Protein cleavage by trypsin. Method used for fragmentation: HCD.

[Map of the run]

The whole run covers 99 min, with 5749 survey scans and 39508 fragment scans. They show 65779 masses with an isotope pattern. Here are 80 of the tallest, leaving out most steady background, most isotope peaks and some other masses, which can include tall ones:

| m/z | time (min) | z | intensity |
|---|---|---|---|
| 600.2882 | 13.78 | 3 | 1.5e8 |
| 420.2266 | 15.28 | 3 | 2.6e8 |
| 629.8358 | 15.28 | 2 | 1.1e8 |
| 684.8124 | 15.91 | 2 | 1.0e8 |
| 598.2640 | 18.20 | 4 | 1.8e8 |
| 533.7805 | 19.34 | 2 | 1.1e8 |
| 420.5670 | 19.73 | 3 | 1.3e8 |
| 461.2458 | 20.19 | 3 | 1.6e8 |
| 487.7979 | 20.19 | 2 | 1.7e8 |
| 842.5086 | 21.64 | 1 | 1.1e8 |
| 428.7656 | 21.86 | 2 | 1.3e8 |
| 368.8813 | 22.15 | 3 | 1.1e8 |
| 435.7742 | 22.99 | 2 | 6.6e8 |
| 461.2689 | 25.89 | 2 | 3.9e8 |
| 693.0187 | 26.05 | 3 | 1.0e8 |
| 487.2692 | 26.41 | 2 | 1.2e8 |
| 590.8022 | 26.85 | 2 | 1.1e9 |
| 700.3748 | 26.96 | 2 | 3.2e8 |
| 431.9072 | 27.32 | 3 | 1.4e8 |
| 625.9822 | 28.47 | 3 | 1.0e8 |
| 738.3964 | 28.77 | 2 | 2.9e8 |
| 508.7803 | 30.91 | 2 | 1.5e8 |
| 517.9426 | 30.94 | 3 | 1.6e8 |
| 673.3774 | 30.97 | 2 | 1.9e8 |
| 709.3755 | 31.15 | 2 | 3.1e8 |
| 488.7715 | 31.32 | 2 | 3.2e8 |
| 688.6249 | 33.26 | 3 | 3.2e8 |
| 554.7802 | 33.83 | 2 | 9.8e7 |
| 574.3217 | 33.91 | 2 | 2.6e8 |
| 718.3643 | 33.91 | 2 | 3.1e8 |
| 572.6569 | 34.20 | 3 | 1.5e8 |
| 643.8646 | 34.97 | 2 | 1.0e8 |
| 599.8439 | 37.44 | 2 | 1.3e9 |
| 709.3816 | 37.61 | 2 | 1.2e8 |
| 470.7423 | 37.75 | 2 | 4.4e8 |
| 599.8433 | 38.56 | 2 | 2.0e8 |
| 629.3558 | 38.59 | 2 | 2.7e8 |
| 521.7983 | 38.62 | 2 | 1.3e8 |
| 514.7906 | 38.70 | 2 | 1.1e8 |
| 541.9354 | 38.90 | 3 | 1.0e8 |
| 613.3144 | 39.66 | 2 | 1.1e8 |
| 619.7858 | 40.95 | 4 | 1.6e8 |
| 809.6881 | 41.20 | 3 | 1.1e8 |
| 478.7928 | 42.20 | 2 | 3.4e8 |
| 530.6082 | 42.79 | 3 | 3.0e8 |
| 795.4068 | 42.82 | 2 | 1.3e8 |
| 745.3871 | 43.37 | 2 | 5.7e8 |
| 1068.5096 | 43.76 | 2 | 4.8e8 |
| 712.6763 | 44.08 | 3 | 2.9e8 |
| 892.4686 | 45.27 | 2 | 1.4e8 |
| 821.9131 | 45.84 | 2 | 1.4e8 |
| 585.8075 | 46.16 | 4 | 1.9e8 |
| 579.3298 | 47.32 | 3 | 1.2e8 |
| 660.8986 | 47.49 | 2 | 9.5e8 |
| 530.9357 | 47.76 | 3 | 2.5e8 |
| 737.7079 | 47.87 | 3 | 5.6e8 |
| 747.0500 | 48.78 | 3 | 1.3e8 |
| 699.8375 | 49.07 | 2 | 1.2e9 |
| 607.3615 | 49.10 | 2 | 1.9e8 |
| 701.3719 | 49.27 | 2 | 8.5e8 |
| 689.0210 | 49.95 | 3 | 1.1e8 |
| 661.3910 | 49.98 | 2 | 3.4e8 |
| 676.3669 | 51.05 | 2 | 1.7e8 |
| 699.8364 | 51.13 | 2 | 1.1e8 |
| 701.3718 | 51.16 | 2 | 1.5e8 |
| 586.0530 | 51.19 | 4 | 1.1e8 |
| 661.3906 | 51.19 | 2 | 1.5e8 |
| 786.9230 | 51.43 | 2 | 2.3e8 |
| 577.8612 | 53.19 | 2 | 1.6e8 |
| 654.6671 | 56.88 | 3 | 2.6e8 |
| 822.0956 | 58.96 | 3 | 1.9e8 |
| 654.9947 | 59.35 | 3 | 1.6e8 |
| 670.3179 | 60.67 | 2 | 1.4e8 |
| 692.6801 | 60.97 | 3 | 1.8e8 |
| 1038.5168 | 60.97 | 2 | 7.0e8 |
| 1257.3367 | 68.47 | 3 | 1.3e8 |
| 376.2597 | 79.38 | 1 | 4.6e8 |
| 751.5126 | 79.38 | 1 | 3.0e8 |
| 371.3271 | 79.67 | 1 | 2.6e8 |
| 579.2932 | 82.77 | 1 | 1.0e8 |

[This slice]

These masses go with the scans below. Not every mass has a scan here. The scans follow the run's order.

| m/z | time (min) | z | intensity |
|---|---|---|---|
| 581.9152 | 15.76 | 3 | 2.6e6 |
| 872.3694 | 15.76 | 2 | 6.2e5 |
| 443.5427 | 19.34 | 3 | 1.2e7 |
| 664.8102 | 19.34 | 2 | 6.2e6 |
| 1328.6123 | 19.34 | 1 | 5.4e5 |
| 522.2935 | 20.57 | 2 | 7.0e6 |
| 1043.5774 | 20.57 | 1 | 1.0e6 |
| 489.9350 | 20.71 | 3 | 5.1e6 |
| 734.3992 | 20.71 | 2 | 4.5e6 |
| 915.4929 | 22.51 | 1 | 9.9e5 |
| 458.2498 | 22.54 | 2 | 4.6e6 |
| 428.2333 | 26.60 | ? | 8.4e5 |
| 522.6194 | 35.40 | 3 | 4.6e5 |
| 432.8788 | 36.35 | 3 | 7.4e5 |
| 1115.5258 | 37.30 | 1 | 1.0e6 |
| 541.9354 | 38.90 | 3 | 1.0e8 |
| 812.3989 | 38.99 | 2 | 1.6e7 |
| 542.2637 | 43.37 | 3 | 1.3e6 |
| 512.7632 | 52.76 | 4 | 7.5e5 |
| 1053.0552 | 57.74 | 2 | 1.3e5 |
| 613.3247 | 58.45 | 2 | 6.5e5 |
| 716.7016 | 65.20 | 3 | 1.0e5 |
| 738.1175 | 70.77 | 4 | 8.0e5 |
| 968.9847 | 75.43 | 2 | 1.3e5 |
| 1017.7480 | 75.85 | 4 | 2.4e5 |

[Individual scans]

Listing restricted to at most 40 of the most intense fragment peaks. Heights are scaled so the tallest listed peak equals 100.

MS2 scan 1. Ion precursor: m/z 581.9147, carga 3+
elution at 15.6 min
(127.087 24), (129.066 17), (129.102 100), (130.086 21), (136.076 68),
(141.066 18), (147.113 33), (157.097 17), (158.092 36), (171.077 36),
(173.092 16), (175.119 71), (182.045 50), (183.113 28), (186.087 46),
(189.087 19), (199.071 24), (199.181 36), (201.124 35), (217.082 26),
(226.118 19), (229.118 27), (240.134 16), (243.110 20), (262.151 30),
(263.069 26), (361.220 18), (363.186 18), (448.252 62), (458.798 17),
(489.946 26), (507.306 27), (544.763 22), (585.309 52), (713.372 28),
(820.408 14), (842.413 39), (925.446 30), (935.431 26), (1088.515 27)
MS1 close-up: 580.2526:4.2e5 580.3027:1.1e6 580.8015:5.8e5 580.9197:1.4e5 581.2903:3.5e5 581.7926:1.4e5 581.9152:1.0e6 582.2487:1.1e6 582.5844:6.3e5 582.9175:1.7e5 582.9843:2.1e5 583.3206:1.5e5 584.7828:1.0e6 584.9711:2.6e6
Best candidate: IDM[+15.9949]SEYM[+15.9949]EQHSVSR (confident)
Marked peaks: {"imm(Y)": 136.076, "y_1-NH3": 158.092, "y_1": 175.119, "a_2": 201.124, "b_2": 229.118, "y_2": 262.151, "y_3": 361.220, "y_4": 448.252, "y_5": 585.309, "y_6": 713.372, "y_7": 842.413, "y_8-CH4SO": 925.446, "y_9-CH4SO": 1088.515}

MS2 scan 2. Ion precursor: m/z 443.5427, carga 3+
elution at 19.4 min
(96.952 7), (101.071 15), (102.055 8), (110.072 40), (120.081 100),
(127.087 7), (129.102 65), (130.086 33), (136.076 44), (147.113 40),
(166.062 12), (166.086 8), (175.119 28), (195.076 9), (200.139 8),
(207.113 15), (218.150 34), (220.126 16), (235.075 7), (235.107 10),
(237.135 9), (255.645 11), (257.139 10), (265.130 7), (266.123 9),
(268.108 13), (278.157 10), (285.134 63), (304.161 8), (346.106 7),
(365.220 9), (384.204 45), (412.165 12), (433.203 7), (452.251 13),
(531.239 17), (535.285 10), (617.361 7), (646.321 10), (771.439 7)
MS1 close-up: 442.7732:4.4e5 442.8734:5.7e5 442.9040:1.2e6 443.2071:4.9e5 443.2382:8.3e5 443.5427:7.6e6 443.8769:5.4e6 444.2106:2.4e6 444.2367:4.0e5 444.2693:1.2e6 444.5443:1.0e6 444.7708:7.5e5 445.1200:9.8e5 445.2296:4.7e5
Best candidate: FHVM[+15.9949]AQM[+15.9949]SFAK (confident)
Marked peaks: {"imm(Q)": 101.071, "imm(H)": 110.072, "imm(F)": 120.081, "y_1-H2O": 129.102, "y_1-NH3": 130.086, "y_1": 147.113, "y_2-H2O": 200.139, "SF-CO internal": 207.113, "y_2": 218.150, "M[+15.9949]S internal": 235.075, "SF internal": 235.107, "HV internal": 237.135, "a_2": 257.139, "b_4^2": 266.123, "b_2": 285.134, "y_3": 365.220, "b_3": 384.204, "y_4": 452.251, "b_4": 531.239, "y_5-CH4SO": 535.285}

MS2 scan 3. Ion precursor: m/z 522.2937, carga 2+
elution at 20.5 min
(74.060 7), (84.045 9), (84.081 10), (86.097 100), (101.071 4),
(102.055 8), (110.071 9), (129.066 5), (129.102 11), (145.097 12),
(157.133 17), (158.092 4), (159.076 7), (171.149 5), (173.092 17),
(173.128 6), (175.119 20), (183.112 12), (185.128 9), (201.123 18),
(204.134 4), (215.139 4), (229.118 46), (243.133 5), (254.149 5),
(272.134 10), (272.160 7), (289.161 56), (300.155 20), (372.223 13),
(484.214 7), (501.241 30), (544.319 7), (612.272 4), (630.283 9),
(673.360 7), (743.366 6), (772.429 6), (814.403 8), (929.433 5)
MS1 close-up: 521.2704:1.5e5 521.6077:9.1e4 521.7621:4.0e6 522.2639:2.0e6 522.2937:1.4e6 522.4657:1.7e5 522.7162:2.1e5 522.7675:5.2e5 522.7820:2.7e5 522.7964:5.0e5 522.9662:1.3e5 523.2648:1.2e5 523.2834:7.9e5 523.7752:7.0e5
Best candidate: TAVVEGLAQR (confident)
Marked peaks: {"a_1": 74.060, "imm(E-H2O)": 84.045, "imm(L/I)": 86.097, "imm(Q)": 101.071, "imm(E)": 102.055, "a_2": 145.097, "y_1-NH3": 158.092, "b_2": 173.092, "y_1": 175.119, "b_3-H2O": 254.149, "b_3": 272.160, "y_5": 544.319, "y_6": 673.360, "y_7": 772.429}
Probably co-isolated: LDALEPDNR, charge 2, m/z 521.76; its peaks: b_2 229.118, y_2 289.161, b_3 300.155, y_4 501.241, y_5 630.283, y_6 743.366, y_7 814.403, y_8 929.433

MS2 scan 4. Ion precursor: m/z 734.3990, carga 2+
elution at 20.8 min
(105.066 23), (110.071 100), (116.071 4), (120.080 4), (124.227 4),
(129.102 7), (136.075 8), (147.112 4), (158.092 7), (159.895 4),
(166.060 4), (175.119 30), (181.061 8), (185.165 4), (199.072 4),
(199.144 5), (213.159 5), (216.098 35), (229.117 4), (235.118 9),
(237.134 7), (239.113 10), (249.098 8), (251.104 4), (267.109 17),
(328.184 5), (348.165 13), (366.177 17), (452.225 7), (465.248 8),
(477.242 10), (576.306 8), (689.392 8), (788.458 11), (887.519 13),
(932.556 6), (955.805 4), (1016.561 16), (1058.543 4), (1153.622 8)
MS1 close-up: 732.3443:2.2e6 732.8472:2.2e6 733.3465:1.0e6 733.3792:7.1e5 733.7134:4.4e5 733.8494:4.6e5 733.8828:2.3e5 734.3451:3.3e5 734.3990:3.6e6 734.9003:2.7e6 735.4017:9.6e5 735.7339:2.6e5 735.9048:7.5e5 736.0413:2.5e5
Best candidate: SQVHEVVLVGGSTR (confident)
Marked peaks: {"imm(H)": 110.071, "y_1-NH3": 158.092, "y_1": 175.119, "VL-CO internal": 185.165, "b_2-NH3": 199.072, "VV internal": 199.144, "VL internal": 213.159, "b_2": 216.098, "EV internal": 229.117, "VH internal": 237.134, "HE-CO internal": 239.113, "HE-H2O internal": 249.098, "HE internal": 267.109, "EVV internal": 328.184, "VHE-H2O internal": 348.165, "VHE internal": 366.177, "b_4": 452.225, "y_5": 477.242, "y_6": 576.306, "y_7": 689.392, "y_8": 788.458, "y_9": 887.519, "y_10": 1016.561, "y_11": 1153.622}

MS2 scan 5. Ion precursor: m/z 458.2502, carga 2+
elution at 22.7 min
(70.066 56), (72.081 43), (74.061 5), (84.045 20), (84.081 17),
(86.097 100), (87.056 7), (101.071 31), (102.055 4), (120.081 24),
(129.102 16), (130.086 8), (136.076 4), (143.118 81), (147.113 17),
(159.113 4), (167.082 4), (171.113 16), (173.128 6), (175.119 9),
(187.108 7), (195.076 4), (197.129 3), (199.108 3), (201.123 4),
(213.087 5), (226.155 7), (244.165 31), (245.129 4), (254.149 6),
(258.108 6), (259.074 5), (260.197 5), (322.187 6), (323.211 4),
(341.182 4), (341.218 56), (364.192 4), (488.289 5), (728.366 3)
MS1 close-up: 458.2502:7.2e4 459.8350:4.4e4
Best candidate: GLQEFPPK (confident)
Marked peaks: {"imm(P)": 70.066, "imm(E-H2O)": 84.045, "imm(K-NH3)": 84.081, "imm(L/I)": 86.097, "imm(Q)": 101.071, "imm(E)": 102.055, "imm(F)": 120.081, "y_1-H2O": 129.102, "y_1-NH3": 130.086, "a_2": 143.118, "y_1": 147.113, "b_2": 171.113, "y_2-H2O": 226.155, "y_2": 244.165, "FP internal": 245.129, "QE internal": 258.108, "y_3": 341.218, "y_6-H2O^2": 364.192, "y_4": 488.289, "y_6-NH3": 728.366}

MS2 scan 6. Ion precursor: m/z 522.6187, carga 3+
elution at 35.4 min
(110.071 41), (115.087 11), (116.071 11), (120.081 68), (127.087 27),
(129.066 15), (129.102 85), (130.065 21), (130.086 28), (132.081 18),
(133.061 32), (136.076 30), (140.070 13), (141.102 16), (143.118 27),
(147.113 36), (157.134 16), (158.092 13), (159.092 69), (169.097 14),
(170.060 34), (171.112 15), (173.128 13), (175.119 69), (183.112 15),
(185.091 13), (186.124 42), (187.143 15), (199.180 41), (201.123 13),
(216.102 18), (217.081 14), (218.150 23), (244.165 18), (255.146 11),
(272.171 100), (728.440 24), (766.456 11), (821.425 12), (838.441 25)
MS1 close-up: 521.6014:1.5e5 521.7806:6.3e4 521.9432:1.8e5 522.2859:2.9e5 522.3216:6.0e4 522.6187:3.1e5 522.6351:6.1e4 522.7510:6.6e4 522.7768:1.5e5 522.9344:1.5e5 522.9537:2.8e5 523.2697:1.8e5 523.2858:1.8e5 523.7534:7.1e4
Best candidate: ILTDSSLDKEFVAK (tentative)
Marked peaks: {"imm(F)": 120.081, "y_1-H2O": 129.102, "y_1-NH3": 130.086, "y_1": 147.113, "a_2": 199.180, "y_2-NH3": 201.123, "y_2": 218.150}

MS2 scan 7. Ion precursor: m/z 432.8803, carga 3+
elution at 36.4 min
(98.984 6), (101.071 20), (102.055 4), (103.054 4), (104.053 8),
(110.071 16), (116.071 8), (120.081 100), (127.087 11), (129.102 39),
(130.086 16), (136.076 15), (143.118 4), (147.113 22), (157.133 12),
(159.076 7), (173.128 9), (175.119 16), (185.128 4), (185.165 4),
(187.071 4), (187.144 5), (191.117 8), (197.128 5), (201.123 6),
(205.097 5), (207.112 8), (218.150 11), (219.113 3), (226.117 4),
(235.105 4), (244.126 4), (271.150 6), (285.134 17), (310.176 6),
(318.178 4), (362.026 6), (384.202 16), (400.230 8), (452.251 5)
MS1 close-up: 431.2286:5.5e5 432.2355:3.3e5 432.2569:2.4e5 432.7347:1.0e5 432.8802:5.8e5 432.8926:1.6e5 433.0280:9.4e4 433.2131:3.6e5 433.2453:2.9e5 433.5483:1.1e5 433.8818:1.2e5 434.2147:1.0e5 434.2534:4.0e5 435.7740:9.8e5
Against scan 2, this peptide measures about 31.99 Da lighter. Shared peaks include that scan's b_2, b_3, y_1, y_2 and y_4.
Best candidate: FHVMAQMSFAK (confident)
Marked peaks: {"imm(Q)": 101.071, "imm(M)": 104.053, "imm(H)": 110.071, "imm(F)": 120.081, "y_1-H2O": 129.102, "y_1-NH3": 130.086, "y_1": 147.113, "FA-CO internal": 191.117, "y_2-NH3": 201.123, "SF-CO internal": 207.112, "y_2": 218.150, "FA internal": 219.113, "SF internal": 235.105, "b_2": 285.134, "b_3": 384.202, "y_4": 452.251}

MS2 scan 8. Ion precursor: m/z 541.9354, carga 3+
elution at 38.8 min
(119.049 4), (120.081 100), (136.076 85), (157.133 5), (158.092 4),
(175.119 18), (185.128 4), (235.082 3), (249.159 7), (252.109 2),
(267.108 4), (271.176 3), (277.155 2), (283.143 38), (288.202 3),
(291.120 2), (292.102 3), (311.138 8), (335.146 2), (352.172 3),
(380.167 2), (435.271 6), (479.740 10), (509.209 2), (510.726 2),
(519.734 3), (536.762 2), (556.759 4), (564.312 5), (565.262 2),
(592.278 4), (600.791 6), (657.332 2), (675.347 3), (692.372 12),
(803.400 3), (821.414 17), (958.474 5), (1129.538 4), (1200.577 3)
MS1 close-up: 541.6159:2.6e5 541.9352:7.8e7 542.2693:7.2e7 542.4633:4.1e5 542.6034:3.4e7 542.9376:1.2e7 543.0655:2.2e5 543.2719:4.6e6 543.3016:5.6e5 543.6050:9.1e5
Best candidate: FYLAGNHEQEFLR (confident)
Marked peaks: {"imm(F)": 120.081, "imm(Y)": 136.076, "LA-CO internal": 157.133, "y_1-NH3": 158.092, "y_1": 175.119, "LA internal": 185.128, "YL-CO internal": 249.159, "NH internal": 252.109, "HE internal": 267.108, "y_2-NH3": 271.176, "YL internal": 277.155, "a_2": 283.143, "y_2": 288.202, "b_2": 311.138, "AGNH internal": 380.167, "y_3": 435.271, "y_7^2": 479.740, "NHEQ internal": 509.209, "y_8^2": 536.762, "y_9-NH3^2": 556.759, "y_4": 564.312, "y_10-NH3^2": 592.278, "y_10^2": 600.791, "y_11^2": 657.332, "y_5-NH3": 675.347, "y_5": 692.372, "y_6-H2O": 803.400, "y_6": 821.414, "y_7": 958.474, "y_9": 1129.538, "y_10": 1200.577}

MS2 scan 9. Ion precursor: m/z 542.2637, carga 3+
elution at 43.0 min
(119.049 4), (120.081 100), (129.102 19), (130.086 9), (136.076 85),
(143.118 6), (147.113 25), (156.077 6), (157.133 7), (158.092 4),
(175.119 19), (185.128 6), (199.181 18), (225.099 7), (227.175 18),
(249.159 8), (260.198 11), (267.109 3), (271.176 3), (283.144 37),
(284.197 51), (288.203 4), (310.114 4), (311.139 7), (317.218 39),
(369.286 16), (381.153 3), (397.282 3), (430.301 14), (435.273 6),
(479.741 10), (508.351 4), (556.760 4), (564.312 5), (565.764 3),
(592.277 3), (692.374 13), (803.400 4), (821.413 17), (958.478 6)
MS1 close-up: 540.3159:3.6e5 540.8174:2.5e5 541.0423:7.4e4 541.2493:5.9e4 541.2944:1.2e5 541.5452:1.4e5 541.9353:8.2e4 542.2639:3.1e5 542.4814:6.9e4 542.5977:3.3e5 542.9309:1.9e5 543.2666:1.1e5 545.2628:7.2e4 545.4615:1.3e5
Compared with scan 8, this peptide measures about 0.98 Da heavier. The peaks in common include that scan's y_1, y_2, y_3, y_4, y_5, y_6, y_7 and y_7^2.
Best candidate: FYLAGN[+0.9840]HEQEFLR (fairly confident)
Marked peaks: {"imm(F)": 120.081, "imm(Y)": 136.076, "LA-CO internal": 157.133, "y_1-NH3": 158.092, "y_1": 175.119, "LA internal": 185.128, "HE internal": 267.109, "y_2-NH3": 271.176, "a_2": 283.144, "y_2": 288.203, "GN[+0.9840]H internal": 310.114, "b_2": 311.139, "AGN[+0.9840]H internal": 381.153, "y_3": 435.273, "y_7^2": 479.741, "y_9-H2O^2": 556.760, "y_4": 564.312, "y_9^2": 565.764, "y_10-H2O^2": 592.277, "y_5": 692.374, "y_6-H2O": 803.400, "y_6": 821.413, "y_7": 958.478}

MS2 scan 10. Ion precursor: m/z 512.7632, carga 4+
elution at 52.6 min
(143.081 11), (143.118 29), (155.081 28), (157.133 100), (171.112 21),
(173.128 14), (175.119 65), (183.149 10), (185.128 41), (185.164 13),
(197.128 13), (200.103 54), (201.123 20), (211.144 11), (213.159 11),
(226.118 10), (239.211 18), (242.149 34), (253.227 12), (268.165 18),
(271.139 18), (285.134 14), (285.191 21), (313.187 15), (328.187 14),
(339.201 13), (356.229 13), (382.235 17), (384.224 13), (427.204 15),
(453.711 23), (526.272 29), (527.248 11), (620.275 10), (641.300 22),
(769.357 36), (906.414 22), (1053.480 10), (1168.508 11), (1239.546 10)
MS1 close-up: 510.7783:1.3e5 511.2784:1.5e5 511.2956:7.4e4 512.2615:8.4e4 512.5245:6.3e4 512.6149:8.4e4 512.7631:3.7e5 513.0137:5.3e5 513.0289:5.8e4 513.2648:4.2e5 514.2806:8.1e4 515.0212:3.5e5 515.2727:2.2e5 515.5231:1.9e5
Best candidate: ALGAALAAGLADFHQDVHDR (confident)
Marked peaks: {"AA internal": 143.081, "LG-CO internal": 143.118, "a_2": 157.133, "LG internal": 171.112, "y_1": 175.119, "b_2": 185.128, "GAA internal": 200.103, "b_3": 242.149, "FH internal": 285.134, "a_4": 285.191, "b_4": 313.187, "a_5": 356.229, "b_5": 384.224, "y_3": 427.204, "y_7^2": 453.711, "y_4": 526.272, "y_8^2": 527.248, "y_10^2": 620.275, "y_5": 641.300, "y_6": 769.357, "y_7": 906.414, "y_8": 1053.480, "y_9": 1168.508, "y_10": 1239.546}

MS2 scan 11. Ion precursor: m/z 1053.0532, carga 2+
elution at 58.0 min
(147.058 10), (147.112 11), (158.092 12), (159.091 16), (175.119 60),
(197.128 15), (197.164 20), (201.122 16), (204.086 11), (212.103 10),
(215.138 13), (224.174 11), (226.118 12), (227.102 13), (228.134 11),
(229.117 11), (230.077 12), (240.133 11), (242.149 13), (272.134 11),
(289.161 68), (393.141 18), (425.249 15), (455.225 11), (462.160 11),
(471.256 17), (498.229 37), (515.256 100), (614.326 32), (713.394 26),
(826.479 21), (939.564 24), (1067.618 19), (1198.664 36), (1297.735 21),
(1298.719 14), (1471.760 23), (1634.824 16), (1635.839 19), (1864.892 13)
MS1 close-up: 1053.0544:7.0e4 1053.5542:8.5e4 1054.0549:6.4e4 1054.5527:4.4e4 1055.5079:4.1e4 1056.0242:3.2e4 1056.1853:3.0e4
Best candidate: KINDYC[+71.0371]VMQLIVVPENR (tentative); or KLNDYC[+71.0371]VMQLIVVPENR (tentative)
Marked peaks, taking the likeliest candidate: {"y_1-NH3": 158.092, "y_1": 175.119, "VP internal": 197.128, "b_2-H2O": 224.174, "PE internal": 227.102, "IN internal": 228.134, "ND internal": 230.077, "QL internal": 242.149, "y_2-NH3": 272.134, "y_2": 289.161, "NDY internal": 393.141, "b_4": 471.256, "y_4-NH3": 498.229, "y_4": 515.256, "y_5": 614.326, "y_6": 713.394, "y_7": 826.479, "y_8": 939.564, "y_9": 1067.618, "y_10": 1198.664, "y_11": 1297.735, "y_12": 1471.760, "y_13": 1634.824, "y_13+i": 1635.839}

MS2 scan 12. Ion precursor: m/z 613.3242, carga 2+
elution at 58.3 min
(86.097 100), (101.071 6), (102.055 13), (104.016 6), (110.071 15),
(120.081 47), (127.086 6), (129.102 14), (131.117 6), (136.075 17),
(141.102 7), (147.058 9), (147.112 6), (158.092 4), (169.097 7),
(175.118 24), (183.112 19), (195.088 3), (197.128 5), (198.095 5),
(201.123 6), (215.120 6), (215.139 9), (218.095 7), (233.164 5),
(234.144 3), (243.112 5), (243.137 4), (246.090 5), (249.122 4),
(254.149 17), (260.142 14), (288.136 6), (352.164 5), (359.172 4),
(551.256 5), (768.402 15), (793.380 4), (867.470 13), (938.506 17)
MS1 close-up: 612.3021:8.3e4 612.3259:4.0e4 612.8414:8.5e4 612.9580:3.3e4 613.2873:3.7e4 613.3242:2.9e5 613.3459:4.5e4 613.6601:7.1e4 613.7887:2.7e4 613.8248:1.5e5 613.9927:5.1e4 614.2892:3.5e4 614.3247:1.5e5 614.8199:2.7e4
Best candidate: LC[+71.0371]AVGFFLER (tentative)
Marked peaks: {"imm(L/I)": 86.097, "imm(E)": 102.055, "imm(F)": 120.081, "y_1-NH3": 158.092, "y_1": 175.118, "C[+71.0371]A-CO internal": 218.095, "C[+71.0371]A internal": 246.090, "a_2": 260.142, "b_2": 288.136, "GFF internal": 352.164, "b_3": 359.172, "y_6": 768.402, "y_7": 867.470, "y_8": 938.506}

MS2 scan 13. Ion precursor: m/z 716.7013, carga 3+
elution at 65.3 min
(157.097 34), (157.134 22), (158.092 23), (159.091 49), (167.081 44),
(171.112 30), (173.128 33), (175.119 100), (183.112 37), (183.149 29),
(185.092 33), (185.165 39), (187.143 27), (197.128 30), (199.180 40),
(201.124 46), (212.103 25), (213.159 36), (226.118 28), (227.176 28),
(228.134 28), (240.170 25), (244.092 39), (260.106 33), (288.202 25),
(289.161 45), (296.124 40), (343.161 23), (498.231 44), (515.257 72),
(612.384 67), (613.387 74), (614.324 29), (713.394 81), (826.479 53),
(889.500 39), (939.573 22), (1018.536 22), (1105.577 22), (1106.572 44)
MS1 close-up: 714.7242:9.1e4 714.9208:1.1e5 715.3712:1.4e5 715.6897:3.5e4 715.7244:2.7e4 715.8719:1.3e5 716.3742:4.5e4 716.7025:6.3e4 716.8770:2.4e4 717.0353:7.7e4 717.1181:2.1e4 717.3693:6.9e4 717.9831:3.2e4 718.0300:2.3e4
Best candidate: [+57.0215]-KINDYC[+57.0215]VMQLIVVPENR (doubtful); or [+57.0215]-KLNDYC[+57.0215]VMQLIVVPENR (doubtful)
Marked peaks, taking the likeliest candidate: {"y_1-NH3": 158.092, "y_1": 175.119, "y_2": 289.161, "IND internal": 343.161, "y_4-NH3": 498.231, "y_4": 515.257, "y_5": 614.324, "y_6": 713.394, "y_7": 826.479}

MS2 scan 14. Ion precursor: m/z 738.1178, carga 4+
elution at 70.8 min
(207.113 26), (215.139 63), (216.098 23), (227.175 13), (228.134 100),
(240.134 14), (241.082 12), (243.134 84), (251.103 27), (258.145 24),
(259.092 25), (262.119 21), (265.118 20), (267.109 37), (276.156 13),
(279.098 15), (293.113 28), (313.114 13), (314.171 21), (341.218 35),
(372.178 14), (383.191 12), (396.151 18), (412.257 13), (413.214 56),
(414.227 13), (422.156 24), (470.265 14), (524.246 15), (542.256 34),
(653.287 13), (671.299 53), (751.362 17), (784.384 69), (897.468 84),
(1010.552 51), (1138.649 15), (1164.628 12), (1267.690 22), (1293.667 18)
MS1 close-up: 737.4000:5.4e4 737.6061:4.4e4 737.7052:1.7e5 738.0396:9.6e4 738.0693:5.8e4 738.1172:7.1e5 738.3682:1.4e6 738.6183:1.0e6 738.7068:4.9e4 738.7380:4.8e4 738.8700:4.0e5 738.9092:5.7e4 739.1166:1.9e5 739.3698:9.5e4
Best candidate: unknown

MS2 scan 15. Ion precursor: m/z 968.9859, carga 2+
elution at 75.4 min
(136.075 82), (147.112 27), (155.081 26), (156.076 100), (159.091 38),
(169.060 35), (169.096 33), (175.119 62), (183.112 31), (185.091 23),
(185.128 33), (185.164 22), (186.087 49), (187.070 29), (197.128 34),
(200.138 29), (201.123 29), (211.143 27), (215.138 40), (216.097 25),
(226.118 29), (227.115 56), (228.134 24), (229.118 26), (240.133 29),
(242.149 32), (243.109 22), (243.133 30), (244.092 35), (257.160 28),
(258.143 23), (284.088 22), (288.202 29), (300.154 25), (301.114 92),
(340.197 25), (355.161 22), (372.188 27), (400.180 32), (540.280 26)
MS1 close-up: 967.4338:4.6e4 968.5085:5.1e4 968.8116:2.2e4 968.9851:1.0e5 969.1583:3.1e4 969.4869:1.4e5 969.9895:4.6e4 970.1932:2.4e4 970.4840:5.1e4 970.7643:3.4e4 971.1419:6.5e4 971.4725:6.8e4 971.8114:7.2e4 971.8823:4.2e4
Best candidate: GQDAGGVLDAIGETIAEIAH (tentative)
Marked peaks: {"y_1": 156.076, "b_2-NH3": 169.060, "b_2": 186.087, "y_2": 227.115, "AIG internal": 242.149, "DAG internal": 244.092, "b_3-NH3": 284.088, "LDA internal": 300.154, "b_3": 301.114, "y_3": 340.197, "y_5": 540.280}

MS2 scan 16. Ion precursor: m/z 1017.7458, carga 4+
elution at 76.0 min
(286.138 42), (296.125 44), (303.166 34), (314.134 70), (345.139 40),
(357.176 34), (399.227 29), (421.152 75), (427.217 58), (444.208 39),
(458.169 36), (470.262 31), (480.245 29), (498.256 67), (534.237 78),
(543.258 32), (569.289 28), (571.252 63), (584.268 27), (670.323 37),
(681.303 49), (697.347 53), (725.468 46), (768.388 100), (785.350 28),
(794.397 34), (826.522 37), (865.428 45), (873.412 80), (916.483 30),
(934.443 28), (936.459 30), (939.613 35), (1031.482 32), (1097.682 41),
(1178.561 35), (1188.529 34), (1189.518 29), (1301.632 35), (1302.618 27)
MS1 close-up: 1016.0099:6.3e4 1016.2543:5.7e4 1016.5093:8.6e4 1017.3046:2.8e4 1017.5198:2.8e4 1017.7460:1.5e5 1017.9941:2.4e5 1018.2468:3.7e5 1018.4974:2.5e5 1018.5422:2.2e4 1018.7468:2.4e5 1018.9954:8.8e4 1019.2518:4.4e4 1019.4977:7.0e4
Best candidate: AAQPSEIAPC[+57.0215]YLFLASLQDSSYFTGQVLHPN[+0.9840]GGMIVNA (tentative)
Marked peaks: {"y_3-NH3": 286.138, "PSE-H2O internal": 296.125, "y_3": 303.166, "PSE internal": 314.134, "LQD internal": 357.176, "y_4-NH3": 399.227, "PC[+57.0215]Y internal": 421.152, "PSEI internal": 427.217, "SLQD internal": 444.208, "PN[+0.9840]GGM internal": 458.169, "PSEIA internal": 498.256, "PC[+57.0215]YL internal": 534.237, "PN[+0.9840]GGMI internal": 571.252, "b_6": 584.268, "PC[+57.0215]YLF internal": 681.303, "b_7": 697.347, "b_8": 768.388, "b_9": 865.428, "y_9": 873.412, "b_11": 1188.529, "b_12": 1301.632}

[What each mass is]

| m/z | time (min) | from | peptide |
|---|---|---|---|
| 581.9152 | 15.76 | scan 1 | IDM[+15.9949]SEYM[+15.9949]EQHSVSR |
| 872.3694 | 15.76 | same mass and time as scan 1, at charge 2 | IDM[+15.9949]SEYM[+15.9949]EQHSVSR |
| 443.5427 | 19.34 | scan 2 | FHVM[+15.9949]AQM[+15.9949]SFAK |
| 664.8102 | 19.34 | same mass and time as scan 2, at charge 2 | FHVM[+15.9949]AQM[+15.9949]SFAK |
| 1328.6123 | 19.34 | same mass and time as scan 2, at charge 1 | FHVM[+15.9949]AQM[+15.9949]SFAK |
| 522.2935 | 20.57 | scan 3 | TAVVEGLAQR |
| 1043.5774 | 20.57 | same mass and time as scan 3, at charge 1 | TAVVEGLAQR |
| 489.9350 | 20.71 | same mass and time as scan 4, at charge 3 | SQVHEVVLVGGSTR |
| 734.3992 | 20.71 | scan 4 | SQVHEVVLVGGSTR |
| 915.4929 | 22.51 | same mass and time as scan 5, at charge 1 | GLQEFPPK |
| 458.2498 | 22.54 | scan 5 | GLQEFPPK |
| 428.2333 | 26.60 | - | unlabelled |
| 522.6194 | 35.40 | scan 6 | ILTDSSLDKEFVAK (uncertain) |
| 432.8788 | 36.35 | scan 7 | FHVMAQMSFAK |
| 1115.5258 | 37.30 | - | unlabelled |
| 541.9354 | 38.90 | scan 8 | FYLAGNHEQEFLR |
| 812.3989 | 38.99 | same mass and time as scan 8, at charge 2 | FYLAGNHEQEFLR |
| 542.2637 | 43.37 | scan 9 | FYLAGN[+0.9840]HEQEFLR |
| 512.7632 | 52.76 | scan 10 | ALGAALAAGLADFHQDVHDR |
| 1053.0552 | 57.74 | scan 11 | KINDYC[+71.0371]VMQLIVVPENR (I or L uncertain) |
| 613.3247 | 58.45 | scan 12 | LC[+71.0371]AVGFFLER (only a guess) |
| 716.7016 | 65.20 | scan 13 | [+57.0215]-KINDYC[+57.0215]VMQLIVVPENR (only a guess) |
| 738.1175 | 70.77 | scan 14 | unlabelled |
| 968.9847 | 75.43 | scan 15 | GQDAGGVLDAIGETIAEIAH (only a guess) |
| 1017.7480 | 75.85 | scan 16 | AAQPSEIAPC[+57.0215]YLFLASLQDSSYFTGQVLHPN[+0.9840]GGMIVNA (uncertain) |